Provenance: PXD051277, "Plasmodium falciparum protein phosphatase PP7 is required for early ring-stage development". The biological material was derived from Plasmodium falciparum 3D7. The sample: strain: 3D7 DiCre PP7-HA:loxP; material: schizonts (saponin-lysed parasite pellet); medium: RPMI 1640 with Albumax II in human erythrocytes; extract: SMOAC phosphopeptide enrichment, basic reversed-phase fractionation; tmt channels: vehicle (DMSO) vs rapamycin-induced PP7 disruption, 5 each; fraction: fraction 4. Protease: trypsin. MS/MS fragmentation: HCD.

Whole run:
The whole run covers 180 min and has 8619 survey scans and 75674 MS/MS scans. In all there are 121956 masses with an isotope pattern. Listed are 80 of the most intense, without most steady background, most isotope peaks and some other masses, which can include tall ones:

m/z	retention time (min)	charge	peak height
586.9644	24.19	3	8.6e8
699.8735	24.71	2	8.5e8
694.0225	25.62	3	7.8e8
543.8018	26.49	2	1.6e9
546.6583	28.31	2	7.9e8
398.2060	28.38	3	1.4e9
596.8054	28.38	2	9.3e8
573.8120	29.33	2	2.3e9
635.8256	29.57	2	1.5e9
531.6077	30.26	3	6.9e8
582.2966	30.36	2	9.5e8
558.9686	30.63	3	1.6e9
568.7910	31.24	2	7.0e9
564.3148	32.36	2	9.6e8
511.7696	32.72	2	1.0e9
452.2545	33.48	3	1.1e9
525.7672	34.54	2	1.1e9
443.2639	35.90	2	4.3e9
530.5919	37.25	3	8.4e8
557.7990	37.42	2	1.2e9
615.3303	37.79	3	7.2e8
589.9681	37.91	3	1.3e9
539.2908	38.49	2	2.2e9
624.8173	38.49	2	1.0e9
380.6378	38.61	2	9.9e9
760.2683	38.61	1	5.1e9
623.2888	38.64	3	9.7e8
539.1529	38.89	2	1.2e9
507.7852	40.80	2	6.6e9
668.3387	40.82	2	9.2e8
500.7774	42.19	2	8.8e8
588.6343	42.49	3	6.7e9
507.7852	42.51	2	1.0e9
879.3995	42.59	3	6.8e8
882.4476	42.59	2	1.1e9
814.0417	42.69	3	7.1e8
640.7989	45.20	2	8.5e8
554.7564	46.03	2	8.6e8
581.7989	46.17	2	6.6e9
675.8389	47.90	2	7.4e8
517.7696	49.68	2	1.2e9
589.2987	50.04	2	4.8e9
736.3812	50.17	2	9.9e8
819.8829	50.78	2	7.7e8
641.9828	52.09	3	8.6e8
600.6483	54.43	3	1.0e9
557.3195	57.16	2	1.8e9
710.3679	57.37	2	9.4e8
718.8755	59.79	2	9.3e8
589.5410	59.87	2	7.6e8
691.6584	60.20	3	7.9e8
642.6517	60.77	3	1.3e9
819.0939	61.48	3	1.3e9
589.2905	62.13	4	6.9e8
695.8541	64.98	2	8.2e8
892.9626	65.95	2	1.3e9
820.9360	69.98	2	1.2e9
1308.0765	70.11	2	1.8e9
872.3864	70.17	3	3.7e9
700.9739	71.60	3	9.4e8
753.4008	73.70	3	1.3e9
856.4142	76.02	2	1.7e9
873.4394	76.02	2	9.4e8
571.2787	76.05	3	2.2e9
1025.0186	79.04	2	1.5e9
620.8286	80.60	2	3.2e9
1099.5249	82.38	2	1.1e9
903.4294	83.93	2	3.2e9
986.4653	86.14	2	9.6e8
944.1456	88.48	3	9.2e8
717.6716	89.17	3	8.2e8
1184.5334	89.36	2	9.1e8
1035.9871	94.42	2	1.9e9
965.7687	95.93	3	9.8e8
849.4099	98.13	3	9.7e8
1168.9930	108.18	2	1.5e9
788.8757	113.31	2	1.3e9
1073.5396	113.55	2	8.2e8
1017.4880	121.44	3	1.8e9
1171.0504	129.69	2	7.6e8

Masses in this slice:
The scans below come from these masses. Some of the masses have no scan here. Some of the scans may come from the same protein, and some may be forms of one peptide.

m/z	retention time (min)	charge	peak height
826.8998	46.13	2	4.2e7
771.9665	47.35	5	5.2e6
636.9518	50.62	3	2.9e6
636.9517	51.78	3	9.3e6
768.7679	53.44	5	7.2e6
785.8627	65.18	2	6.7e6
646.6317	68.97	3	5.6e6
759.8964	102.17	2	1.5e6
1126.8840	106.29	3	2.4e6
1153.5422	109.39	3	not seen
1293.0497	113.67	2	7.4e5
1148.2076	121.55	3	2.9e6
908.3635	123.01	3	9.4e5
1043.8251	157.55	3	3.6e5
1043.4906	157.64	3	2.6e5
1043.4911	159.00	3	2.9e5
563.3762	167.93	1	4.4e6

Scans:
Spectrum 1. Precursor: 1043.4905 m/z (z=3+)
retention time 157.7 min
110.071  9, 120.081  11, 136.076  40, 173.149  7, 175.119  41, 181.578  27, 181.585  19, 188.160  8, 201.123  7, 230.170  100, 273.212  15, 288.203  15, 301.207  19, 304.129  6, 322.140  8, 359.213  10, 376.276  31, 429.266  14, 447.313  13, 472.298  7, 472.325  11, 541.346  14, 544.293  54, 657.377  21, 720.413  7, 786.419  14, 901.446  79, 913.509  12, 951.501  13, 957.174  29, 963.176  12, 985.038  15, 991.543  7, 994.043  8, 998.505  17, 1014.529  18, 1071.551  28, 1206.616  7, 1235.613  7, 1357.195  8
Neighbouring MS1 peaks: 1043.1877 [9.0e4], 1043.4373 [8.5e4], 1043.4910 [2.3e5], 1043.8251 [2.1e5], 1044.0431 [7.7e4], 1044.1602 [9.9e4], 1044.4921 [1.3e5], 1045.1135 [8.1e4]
Likeliest peptide: [+229.1629]-AQDIEDIGYTIM[+15.9949]SELNS[+79.9663]QRS[+79.9663]AILR 25%; alternatively [+229.1629]-AQDIEDIGYTIM[+15.9949]S[+79.9663]ELNSQRS[+79.9663]AILR 25%; alternatively [+229.1629]-AQDIEDIGYT[+79.9663]IM[+15.9949]SELNSQRS[+79.9663]AILR 20%; alternatively [+229.1629]-AQDIEDIGY[+79.9663]TIM[+15.9949]SELNSQRS[+79.9663]AILR 10%; alternatively another sequence or form 20%
The fragments leave the site open.
Protein: Vesicle transport v-SNARE protein, putative (PF3D7_0314100.1, A0A143ZX23), if the peptide is right
Peak identities for the first candidate: y1 at 175.119; y2 at 288.203; y4 at 472.325; b1 at 301.207; b2 at 429.266; b3 at 544.293; b4 at 657.377; b5 at 786.419; b6 at 901.446; b7 at 1014.529; b8 at 1071.551; y5-98 at 541.346; a1 at 273.212; int. GYT-18 at 304.129; int. GYT at 322.140; immonium Y at 136.076; intact tag at 230.170

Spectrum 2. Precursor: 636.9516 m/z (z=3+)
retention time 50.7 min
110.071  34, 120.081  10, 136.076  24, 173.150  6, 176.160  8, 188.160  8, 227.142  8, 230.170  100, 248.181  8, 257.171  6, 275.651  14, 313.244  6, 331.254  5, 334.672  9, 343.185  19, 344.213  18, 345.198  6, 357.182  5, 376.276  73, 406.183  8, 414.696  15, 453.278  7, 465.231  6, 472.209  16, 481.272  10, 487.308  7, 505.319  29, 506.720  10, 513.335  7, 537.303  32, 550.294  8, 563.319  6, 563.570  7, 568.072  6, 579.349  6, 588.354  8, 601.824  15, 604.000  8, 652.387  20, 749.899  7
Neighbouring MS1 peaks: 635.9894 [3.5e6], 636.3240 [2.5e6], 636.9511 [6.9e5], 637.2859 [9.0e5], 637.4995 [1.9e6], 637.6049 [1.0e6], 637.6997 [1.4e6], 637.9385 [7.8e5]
Likeliest peptide: [+229.1629]-NHS[+79.9663]YDDSEFEK[+229.1629] 99%
Protein: Uncharacterized protein (PF3D7_0621100, C6KT49)
Peak identities: y1 at 376.276; y2 at 505.319; y3 at 652.387; b1 at 344.213; b2 at 481.272; y2-18 at 487.308; b3-98 at 550.294; b3-98(2+) at 275.651; b4-98(2+) at 357.182; b5-98(2+) at 414.696; b6-98(2+) at 472.209; a2 at 453.278; immonium H at 110.071; immonium F at 120.081; immonium Y at 136.076; intact tag at 230.170

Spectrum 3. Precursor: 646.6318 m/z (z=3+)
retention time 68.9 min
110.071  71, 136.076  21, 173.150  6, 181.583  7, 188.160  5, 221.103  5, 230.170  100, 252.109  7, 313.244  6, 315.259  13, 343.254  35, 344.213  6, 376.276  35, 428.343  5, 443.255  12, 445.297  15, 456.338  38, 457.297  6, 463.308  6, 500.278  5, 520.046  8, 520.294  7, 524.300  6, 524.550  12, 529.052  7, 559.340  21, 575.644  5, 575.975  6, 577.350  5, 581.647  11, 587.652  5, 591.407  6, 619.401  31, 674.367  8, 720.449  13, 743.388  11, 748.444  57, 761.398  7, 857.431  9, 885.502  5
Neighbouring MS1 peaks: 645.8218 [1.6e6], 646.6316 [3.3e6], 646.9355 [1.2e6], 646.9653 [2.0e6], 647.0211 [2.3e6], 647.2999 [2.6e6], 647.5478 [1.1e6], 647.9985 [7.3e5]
Likeliest peptide: [+229.1629]-LIYEHNS[+79.9663]DNS[+79.9663]K[+229.1629] 99%
Protein: Exonuclease 1 (PF3D7_1003700, Q8IK00)
Peak identities: y1 at 376.276; b1 at 343.254; b2 at 456.338; b3 at 619.401; b4 at 748.444; b5 at 885.502; b5(2+) at 443.255; b6(2+) at 500.278; y2-98 at 445.297; y3-98 at 559.340; y4-98 at 674.367; a1 at 315.259; a2 at 428.343; a3 at 591.407; a4 at 720.449; int. HN at 252.109; immonium H at 110.071; immonium Y at 136.076; intact tag at 230.170

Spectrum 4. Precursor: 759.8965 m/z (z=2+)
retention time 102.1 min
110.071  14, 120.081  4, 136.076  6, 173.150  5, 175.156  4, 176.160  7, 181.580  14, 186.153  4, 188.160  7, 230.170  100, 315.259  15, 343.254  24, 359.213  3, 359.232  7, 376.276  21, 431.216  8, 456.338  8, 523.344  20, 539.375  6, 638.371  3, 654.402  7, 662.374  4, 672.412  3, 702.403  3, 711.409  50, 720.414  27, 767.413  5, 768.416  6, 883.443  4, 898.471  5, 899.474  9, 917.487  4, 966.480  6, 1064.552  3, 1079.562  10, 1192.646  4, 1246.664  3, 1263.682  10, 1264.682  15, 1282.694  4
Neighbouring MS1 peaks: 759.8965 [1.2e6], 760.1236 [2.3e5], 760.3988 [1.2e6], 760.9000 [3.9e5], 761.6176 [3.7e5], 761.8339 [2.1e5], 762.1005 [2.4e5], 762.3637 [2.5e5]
Likeliest peptide: [+229.1629]-ILT[+79.9663]DEDFK[+229.1629] 99%
Protein: Protein SDA1, putative (PF3D7_0716100, Q8IBT9)
Peak identities: y1 at 376.276; y2 at 523.344; y3 at 638.371; y4 at 767.413; b1 at 343.254; b2 at 456.338; b3-98 at 539.375; b4-98 at 654.402; b6-98 at 898.471; a1 at 315.259; immonium F at 120.081; intact tag at 230.170

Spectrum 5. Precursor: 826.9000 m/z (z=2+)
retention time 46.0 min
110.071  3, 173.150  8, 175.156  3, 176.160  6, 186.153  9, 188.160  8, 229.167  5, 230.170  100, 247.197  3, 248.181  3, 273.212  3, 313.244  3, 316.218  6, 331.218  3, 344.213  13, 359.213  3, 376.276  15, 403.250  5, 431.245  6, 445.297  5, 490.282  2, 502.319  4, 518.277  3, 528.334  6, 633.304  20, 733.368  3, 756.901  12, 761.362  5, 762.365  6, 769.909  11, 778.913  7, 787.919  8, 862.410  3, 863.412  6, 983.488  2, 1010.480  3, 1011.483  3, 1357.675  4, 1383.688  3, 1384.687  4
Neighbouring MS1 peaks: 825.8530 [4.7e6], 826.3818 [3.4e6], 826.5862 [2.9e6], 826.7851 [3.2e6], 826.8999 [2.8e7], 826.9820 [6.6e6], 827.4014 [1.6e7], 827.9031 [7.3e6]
Likeliest peptide: [+229.1629]-NSSDQTFTS[+79.9663]K[+229.1629] 95%; alternatively [+229.1629]-NSSDQTFT[+79.9663]SK[+229.1629] 5%
The fragments leave the site open.
Protein: Uncharacterized protein (PF3D7_0621100, C6KT49)
Peak identities for the first candidate: y1 at 376.276; b1 at 344.213; b2 at 431.245; b3 at 518.277; b4 at 633.304; b5 at 761.362; b6 at 862.410; y2-98 at 445.297; a1 at 316.218; a2 at 403.250; a3 at 490.282; a5 at 733.368; intact tag at 230.170

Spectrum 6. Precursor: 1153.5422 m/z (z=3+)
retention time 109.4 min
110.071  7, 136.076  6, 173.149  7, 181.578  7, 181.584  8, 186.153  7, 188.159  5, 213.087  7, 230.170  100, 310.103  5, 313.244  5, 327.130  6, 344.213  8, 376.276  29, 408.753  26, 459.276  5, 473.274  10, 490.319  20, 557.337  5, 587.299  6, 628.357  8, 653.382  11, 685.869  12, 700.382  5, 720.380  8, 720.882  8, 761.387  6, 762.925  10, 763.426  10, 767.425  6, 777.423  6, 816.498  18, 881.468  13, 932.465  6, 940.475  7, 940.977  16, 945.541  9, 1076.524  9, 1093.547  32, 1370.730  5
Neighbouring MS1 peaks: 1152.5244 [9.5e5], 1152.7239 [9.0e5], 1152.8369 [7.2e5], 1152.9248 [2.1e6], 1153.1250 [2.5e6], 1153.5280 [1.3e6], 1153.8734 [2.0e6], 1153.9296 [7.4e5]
Likeliest peptide: [+229.1629]-NK[+229.1629]DEM[+15.9949]LNDS[+79.9663]LET[+79.9663]DIIPDNNYNK[+229.1629] 90%
Protein: Uncharacterized protein (PF3D7_0621100, C6KT49)
Peak identities: y1 at 376.276; y2 at 490.319; y3 at 653.382; y4 at 767.425; y5 at 881.468; y7 at 1093.547; b1 at 344.213; b3 at 816.498; b3(2+) at 408.753; b4 at 945.541; b4(2+) at 473.274; y7-17 at 1076.524; b8-64 at 1370.730; int. PD at 213.087; int. PDN at 327.130; immonium Y at 136.076; intact tag at 230.170

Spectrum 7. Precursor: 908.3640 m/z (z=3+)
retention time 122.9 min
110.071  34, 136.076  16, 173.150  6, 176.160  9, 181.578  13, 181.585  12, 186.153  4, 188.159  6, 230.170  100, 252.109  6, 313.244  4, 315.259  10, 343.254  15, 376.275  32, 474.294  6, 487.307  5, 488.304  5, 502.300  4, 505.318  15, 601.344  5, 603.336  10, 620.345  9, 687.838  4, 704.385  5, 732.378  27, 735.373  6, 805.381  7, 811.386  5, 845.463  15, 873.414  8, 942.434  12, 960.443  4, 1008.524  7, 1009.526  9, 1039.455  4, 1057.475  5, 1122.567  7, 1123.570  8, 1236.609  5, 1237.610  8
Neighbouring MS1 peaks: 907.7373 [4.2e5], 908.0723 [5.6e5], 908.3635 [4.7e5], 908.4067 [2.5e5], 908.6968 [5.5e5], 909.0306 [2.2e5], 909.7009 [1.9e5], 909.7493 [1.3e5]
Likeliest peptide: [+229.1629]-IMEEIYNNHNS[+79.9663]S[+79.9663]S[+79.9663]DDEK[+229.1629] 95%
Protein: Protein SDA1, putative (PF3D7_0716100, Q8IBT9)
Peak identities: y1 at 376.275; y2 at 505.318; y3 at 620.345; y4 at 735.373; b1 at 343.254; b2 at 474.294; b3 at 603.336; b4 at 732.378; b5 at 845.463; b6 at 1008.524; b7 at 1122.567; b8 at 1236.609; y2-18 at 487.307; a1 at 315.259; a4 at 704.385; int. NH at 252.109; immonium H at 110.071; immonium Y at 136.076; intact tag at 230.170; b7 13C at 1123.570; b8 13C at 1237.610

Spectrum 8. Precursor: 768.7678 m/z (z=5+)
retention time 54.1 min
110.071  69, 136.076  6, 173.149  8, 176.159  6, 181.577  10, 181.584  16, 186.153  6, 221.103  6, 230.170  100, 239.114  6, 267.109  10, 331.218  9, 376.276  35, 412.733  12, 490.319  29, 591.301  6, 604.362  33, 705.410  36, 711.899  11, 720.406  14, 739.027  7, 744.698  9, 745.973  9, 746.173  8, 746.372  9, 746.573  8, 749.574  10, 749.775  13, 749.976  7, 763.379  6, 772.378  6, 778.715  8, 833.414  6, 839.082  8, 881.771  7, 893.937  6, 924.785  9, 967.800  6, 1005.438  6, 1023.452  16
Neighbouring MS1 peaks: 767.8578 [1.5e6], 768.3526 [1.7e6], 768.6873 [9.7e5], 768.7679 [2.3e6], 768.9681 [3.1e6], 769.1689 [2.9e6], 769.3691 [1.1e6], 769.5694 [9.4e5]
Likeliest peptide: [+229.1629]-TMESETDK[+229.1629]REHEANNTLS[+79.9663]QEEHTNNK[+229.1629] 40%; alternatively [+229.1629]-TMESETDK[+229.1629]REHEANNT[+79.9663]LSQEEHTNNK[+229.1629] 25%; alternatively [+229.1629]-TMES[+79.9663]ETDK[+229.1629]REHEANNTLSQEEHTNNK[+229.1629] 15%; alternatively another sequence or form 20%
The fragments leave the site open.
Protein: Uncharacterized protein (PF3D7_0621100, C6KT49), if the peptide is right
Peak identities for the first candidate: y1 at 376.276; y2 at 490.319; y3 at 604.362; y4 at 705.410; b1 at 331.218; b3 at 591.301; b7 at 1023.452; y5-18(2+) at 412.733; b7-18 at 1005.438; int. HT-18 at 221.103; int. HT at 239.114; int. EH at 267.109; immonium H at 110.071; intact tag at 230.170

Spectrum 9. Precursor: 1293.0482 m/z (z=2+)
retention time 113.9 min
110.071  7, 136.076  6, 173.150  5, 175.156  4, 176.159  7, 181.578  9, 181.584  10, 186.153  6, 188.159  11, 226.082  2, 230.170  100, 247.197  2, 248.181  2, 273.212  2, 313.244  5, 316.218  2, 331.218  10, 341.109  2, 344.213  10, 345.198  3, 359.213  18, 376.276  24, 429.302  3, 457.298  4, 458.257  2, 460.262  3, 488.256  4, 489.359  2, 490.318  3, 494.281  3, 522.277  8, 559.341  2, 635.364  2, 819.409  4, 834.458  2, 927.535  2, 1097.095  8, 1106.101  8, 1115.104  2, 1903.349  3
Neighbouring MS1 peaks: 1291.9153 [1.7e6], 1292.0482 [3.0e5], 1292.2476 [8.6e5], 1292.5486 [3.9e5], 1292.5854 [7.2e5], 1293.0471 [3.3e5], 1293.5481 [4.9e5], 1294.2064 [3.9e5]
Likeliest peptide: unknown

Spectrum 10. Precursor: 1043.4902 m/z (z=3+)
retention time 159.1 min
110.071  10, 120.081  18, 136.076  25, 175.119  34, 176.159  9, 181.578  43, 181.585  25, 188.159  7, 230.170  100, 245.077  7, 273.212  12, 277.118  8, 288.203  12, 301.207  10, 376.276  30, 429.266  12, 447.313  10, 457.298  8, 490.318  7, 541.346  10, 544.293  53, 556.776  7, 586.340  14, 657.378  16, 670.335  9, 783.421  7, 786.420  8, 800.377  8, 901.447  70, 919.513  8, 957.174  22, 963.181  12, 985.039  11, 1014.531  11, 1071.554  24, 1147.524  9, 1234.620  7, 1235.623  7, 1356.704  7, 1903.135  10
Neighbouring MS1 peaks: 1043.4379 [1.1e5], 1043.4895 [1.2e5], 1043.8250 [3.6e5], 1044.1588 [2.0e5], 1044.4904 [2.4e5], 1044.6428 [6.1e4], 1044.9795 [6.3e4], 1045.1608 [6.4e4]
Likeliest peptide: [+229.1629]-AQDIEDIGYTIM[+15.9949]SELNS[+79.9663]QRS[+79.9663]AILR 35%; alternatively [+229.1629]-AQDIEDIGYTIM[+15.9949]S[+79.9663]ELNSQRS[+79.9663]AILR 35%; alternatively [+229.1629]-AQDIEDIGYT[+79.9663]IM[+15.9949]SELNSQRS[+79.9663]AILR 15%; alternatively [+229.1629]-AQDIEDIGYTIM[+15.9949]S[+79.9663]ELNS[+79.9663]QRSAILR 5%
The fragments leave the site open.
Protein: Vesicle transport v-SNARE protein, putative (PF3D7_0314100.1, A0A143ZX23)
Peak identities for the first candidate: y1 at 175.119; y2 at 288.203; b1 at 301.207; b2 at 429.266; b3 at 544.293; b4 at 657.378; b5 at 786.420; b6 at 901.447; b7 at 1014.531; b8 at 1071.554; b9 at 1234.620; y5-98 at 541.346; a1 at 273.212; int. ED at 245.077; immonium Y at 136.076; intact tag at 230.170; b9 13C at 1235.623

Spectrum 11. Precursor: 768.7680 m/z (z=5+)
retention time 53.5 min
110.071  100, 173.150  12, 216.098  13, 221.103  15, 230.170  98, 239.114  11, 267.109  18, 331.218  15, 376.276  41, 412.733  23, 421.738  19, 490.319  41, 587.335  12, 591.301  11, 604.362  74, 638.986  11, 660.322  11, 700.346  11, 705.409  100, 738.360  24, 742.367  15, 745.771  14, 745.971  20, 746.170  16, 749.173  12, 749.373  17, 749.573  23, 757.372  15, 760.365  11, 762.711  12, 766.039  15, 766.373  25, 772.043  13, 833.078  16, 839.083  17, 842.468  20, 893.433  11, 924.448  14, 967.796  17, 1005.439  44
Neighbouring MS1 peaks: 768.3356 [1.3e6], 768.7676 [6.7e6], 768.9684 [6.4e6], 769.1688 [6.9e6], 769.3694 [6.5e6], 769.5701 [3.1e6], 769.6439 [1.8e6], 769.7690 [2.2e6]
Likeliest peptide: [+229.1629]-TMES[+79.9663]ETDK[+229.1629]REHEANNTLSQEEHTNNK[+229.1629] 65%; alternatively [+229.1629]-TMESET[+79.9663]DK[+229.1629]REHEANNTLSQEEHTNNK[+229.1629] 15%; alternatively [+229.1629]-TMESETDK[+229.1629]REHEANNTLS[+79.9663]QEEHTNNK[+229.1629] 5%; alternatively another sequence or form 15%
The fragments leave the site open.
Protein: Uncharacterized protein (PF3D7_0621100, C6KT49)
Peak identities for the first candidate: y1 at 376.276; y2 at 490.319; y3 at 604.362; y4 at 705.409; y5 at 842.468; y5(2+) at 421.738; b1 at 331.218; b3 at 591.301; y3-17 at 587.335; y5-18(2+) at 412.733; b4-98 at 660.322; b7-98 at 1005.439; precursor-98(5+) at 749.173; int. NT at 216.098; int. HT-18 at 221.103; int. HT at 239.114; int. EH at 267.109; immonium H at 110.071; intact tag at 230.170; precursor-98(5+) 13C at 749.373; precursor-98(5+) 13C2 at 749.573

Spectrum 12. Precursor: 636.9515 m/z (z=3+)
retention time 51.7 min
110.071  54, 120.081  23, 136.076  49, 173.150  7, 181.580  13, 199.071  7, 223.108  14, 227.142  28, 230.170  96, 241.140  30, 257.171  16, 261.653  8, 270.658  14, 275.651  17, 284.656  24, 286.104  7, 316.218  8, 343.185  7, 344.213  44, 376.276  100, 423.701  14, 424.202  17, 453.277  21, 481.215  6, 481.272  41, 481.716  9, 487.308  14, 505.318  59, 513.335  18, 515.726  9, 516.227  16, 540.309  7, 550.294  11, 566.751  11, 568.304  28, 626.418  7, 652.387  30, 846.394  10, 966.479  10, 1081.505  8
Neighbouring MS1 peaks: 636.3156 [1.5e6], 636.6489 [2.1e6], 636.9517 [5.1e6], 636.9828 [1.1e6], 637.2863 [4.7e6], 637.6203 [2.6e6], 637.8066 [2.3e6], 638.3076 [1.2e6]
The same precursor as scan 2. A modification may sit on another residue here, which would move the fragments between the two sites. Recurring here: scan 2's b1, b2, y1, y2 and y3.
Likeliest peptide: [+229.1629]-NHSYDDS[+79.9663]EFEK[+229.1629] 99%
Protein: Uncharacterized protein (PF3D7_0621100, C6KT49)
Peak identities: y1 at 376.276; y2 at 505.318; y3 at 652.387; b1 at 344.213; b2 at 481.272; b2(2+) at 241.140; b3 at 568.304; b3(2+) at 284.656; b5 at 846.394; b5(2+) at 423.701; b6(2+) at 481.215; y2-18 at 487.308; b3-18 at 550.294; b3-18(2+) at 275.651; b7-98(2+) at 515.726; a1 at 316.218; a2 at 453.277; a3 at 540.309; immonium H at 110.071; immonium F at 120.081; immonium Y at 136.076; intact tag at 230.170

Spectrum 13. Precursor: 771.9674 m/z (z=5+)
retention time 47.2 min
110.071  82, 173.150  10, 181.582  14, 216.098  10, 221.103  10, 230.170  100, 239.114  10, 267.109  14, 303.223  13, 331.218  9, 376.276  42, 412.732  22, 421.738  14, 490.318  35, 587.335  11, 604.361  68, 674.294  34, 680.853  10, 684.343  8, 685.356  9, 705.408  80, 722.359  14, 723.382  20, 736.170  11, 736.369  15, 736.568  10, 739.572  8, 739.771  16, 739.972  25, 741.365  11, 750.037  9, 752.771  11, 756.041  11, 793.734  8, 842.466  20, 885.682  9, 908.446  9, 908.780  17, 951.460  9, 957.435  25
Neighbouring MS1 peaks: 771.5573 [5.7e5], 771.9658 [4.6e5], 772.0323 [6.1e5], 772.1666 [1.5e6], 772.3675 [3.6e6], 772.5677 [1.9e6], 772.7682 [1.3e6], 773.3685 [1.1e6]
Likeliest peptide: [+229.1629]-TM[+15.9949]ES[+79.9663]ETDK[+229.1629]REHEANNTLSQEEHTNNK[+229.1629] 30%; alternatively [+229.1629]-TM[+15.9949]ESET[+79.9663]DK[+229.1629]REHEANNTLSQEEHTNNK[+229.1629] 10%; alternatively [+229.1629]-TM[+15.9949]ESETDK[+229.1629]REHEANNTLS[+79.9663]QEEHTNNK[+229.1629] 10%; alternatively [+229.1629]-TM[+15.9949]ESETDK[+229.1629]REHEANNT[+79.9663]LSQEEHTNNK[+229.1629] 5%; alternatively another sequence or form 45%
The fragments leave the site open.
Protein: Uncharacterized protein (PF3D7_0621100, C6KT49), if the peptide is right
Peak identities for the first candidate: y1 at 376.276; y2 at 490.318; y3 at 604.361; y4 at 705.408; y5 at 842.466; y5(2+) at 421.738; b1 at 331.218; y3-17 at 587.335; y5-18(2+) at 412.732; a1 at 303.223; int. NT at 216.098; int. HT-18 at 221.103; int. HT at 239.114; int. EH at 267.109; immonium H at 110.071; intact tag at 230.170

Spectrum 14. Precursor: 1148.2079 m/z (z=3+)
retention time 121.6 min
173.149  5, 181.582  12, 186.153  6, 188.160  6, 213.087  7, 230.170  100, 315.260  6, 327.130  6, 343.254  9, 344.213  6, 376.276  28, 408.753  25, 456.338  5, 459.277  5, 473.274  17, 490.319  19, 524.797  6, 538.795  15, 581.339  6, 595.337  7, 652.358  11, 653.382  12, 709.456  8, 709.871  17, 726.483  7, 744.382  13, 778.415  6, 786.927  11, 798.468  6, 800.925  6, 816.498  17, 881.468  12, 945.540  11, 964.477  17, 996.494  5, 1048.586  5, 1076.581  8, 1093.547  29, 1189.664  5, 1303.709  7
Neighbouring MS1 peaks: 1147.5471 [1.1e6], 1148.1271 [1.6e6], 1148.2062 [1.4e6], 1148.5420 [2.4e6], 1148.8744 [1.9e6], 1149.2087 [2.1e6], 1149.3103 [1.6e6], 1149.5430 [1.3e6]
Against scan 6, this peptide measures about 16.00 Da lighter. The peaks in common include that scan's b3(2+), b4, b4(2+), y1, y2, y3, y5 and y7.
Likeliest peptide: [+229.1629]-NK[+229.1629]DEMLNDS[+79.9663]LET[+79.9663]DIIPDNNYNK[+229.1629] 99%
Protein: Uncharacterized protein (PF3D7_0621100, C6KT49)
Peak identities: y1 at 376.276; y2 at 490.319; y3 at 653.382; y5 at 881.468; y6 at 996.494; y7 at 1093.547; b1 at 344.213; b3 at 816.498; b3(2+) at 408.753; b4 at 945.540; b4(2+) at 473.274; b5 at 1076.581; b5(2+) at 538.795; b6 at 1189.664; b6(2+) at 595.337; b7 at 1303.709; b7(2+) at 652.358; b8(2+) at 709.871; b9-98(2+) at 744.382; b10-98(2+) at 800.925; a5 at 1048.586; int. PD at 213.087; int. PDN at 327.130; intact tag at 230.170

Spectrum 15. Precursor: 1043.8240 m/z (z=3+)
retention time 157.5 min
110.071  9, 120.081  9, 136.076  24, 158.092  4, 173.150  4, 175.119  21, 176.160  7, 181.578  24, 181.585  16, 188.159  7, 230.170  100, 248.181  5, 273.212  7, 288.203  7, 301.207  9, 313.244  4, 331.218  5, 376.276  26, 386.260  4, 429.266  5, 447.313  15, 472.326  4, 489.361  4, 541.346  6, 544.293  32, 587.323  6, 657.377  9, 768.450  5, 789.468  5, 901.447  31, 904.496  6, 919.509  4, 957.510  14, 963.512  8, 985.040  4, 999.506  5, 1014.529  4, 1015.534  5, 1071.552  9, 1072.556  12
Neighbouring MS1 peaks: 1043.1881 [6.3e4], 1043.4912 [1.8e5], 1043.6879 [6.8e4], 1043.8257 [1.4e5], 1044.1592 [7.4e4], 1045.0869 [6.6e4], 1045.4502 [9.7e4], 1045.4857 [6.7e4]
Likeliest peptide: [+229.1629]-AQDIEDIGYTIM[+15.9949]SELNS[+79.9663]QRS[+79.9663]AILR selected as M+1 20%; alternatively [+229.1629]-AQDIEDIGYTIM[+15.9949]S[+79.9663]ELNSQRS[+79.9663]AILR selected as M+1 20%; alternatively [+229.1629]-AQDIEDIGYT[+79.9663]IM[+15.9949]SELNSQRS[+79.9663]AILR selected as M+1 15%; alternatively [+229.1629]-AQDIEDIGY[+79.9663]TIM[+15.9949]SELNSQRS[+79.9663]AILR selected as M+1 15%; alternatively another sequence or form 30%
The fragments leave the site open.
Protein: Vesicle transport v-SNARE protein, putative (PF3D7_0314100.1, A0A143ZX23), if the peptide is right
Peak identities for the first candidate: y1 at 175.119; y2 at 288.203; y4 at 472.326; b1 at 301.207; b2 at 429.266; b3 at 544.293; b4 at 657.377; b6 at 901.447; b7 at 1014.529; b8 at 1071.552; y1-17 at 158.092; y5-98 at 541.346; a1 at 273.212; immonium Y at 136.076; intact tag at 230.170; b7 13C at 1015.534; b8 13C at 1072.556

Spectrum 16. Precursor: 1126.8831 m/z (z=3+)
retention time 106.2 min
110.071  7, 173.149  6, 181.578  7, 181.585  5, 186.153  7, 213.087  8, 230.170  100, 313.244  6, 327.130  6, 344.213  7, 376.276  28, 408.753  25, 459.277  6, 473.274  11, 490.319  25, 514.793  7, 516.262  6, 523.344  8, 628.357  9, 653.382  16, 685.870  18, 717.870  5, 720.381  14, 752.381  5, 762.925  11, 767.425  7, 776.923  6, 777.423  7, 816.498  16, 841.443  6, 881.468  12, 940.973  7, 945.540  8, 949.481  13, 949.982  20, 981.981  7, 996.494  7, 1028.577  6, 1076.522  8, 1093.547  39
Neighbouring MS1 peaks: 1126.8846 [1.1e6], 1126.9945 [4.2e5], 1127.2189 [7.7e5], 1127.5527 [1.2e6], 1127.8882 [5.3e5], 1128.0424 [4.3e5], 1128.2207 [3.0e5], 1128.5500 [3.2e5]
Compared with scan 6, this peptide measures about 79.98 Da lighter. Recurring here: scan 6's b4, b4(2+), y1, y2, y3, y4, y5 and y7.
Likeliest peptide: [+229.1629]-NK[+229.1629]DEM[+15.9949]LNDS[+79.9663]LETDIIPDNNYNK[+229.1629] 95%
Protein: Uncharacterized protein (PF3D7_0621100, C6KT49)
Peak identities: y1 at 376.276; y2 at 490.319; y3 at 653.382; y4 at 767.425; y5 at 881.468; y6 at 996.494; y7 at 1093.547; b1 at 344.213; b3 at 816.498; b3(2+) at 408.753; b4 at 945.540; b4(2+) at 473.274; b8(2+) at 717.870; y7-17 at 1076.522; b5-64 at 1028.577; b9-98(2+) at 752.381; int. PD at 213.087; int. PDN at 327.130; intact tag at 230.170

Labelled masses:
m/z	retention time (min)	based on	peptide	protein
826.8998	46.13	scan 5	[+229.1629]-NSSDQTFTS[+79.9663]K[+229.1629] (site uncertain)	Uncharacterized protein (C6KT49)
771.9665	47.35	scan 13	[+229.1629]-TM[+15.9949]ES[+79.9663]ETDK[+229.1629]REHEANNTLSQEEHTNNK[+229.1629] (only a guess)	Uncharacterized protein (C6KT49), if the peptide is right
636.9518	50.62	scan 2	[+229.1629]-NHS[+79.9663]YDDSEFEK[+229.1629]	Uncharacterized protein (C6KT49)
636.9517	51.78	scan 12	[+229.1629]-NHSYDDS[+79.9663]EFEK[+229.1629]	Uncharacterized protein (C6KT49)
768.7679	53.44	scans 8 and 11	[+229.1629]-TMES[+79.9663]ETDK[+229.1629]REHEANNTLSQEEHTNNK[+229.1629] (site uncertain)	Uncharacterized protein (C6KT49)
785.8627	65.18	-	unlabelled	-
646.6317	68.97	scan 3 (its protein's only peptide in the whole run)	[+229.1629]-LIYEHNS[+79.9663]DNS[+79.9663]K[+229.1629]	Exonuclease 1 (Q8IK00) (rests on one peptide)
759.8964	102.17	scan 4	[+229.1629]-ILT[+79.9663]DEDFK[+229.1629]	Protein SDA1, putative (Q8IBT9)
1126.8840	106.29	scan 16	[+229.1629]-NK[+229.1629]DEM[+15.9949]LNDS[+79.9663]LETDIIPDNNYNK[+229.1629]	Uncharacterized protein (C6KT49)
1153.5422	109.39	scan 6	[+229.1629]-NK[+229.1629]DEM[+15.9949]LNDS[+79.9663]LET[+79.9663]DIIPDNNYNK[+229.1629]	Uncharacterized protein (C6KT49)
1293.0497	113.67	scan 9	unlabelled	-
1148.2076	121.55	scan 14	[+229.1629]-NK[+229.1629]DEMLNDS[+79.9663]LET[+79.9663]DIIPDNNYNK[+229.1629]	Uncharacterized protein (C6KT49)
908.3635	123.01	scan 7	[+229.1629]-IMEEIYNNHNS[+79.9663]S[+79.9663]S[+79.9663]DDEK[+229.1629]	Protein SDA1, putative (Q8IBT9)
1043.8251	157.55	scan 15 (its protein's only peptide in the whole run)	[+229.1629]-AQDIEDIGYTIM[+15.9949]SELNS[+79.9663]QRS[+79.9663]AILR selected as M+1 (only a guess)	Vesicle transport v-SNARE protein, putative (A0A143ZX23), if the peptide is right (rests on one peptide)
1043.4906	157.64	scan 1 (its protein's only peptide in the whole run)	[+229.1629]-AQDIEDIGYTIM[+15.9949]SELNS[+79.9663]QRS[+79.9663]AILR (only a guess)	Vesicle transport v-SNARE protein, putative (A0A143ZX23), if the peptide is right (rests on one peptide)
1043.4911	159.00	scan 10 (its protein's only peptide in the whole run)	[+229.1629]-AQDIEDIGYTIM[+15.9949]SELNS[+79.9663]QRS[+79.9663]AILR (site uncertain)	Vesicle transport v-SNARE protein, putative (A0A143ZX23) (rests on one peptide)
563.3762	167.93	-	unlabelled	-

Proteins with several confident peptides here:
- Scans 2, 5, 6, 11, 12, 14 and 16: 4 peptides of Uncharacterized protein (PF3D7_0621100, C6KT49). These scans cover residues 153-173, 1065-1090 and 1262-1283 of its 1354 residues. Scans 8 and 13 may belong here too.
- Scans 4 and 7: 2 peptides of Protein SDA1, putative (PF3D7_0716100, Q8IBT9). These scans cover residues 458-474 and 922-929 of its 1069 residues.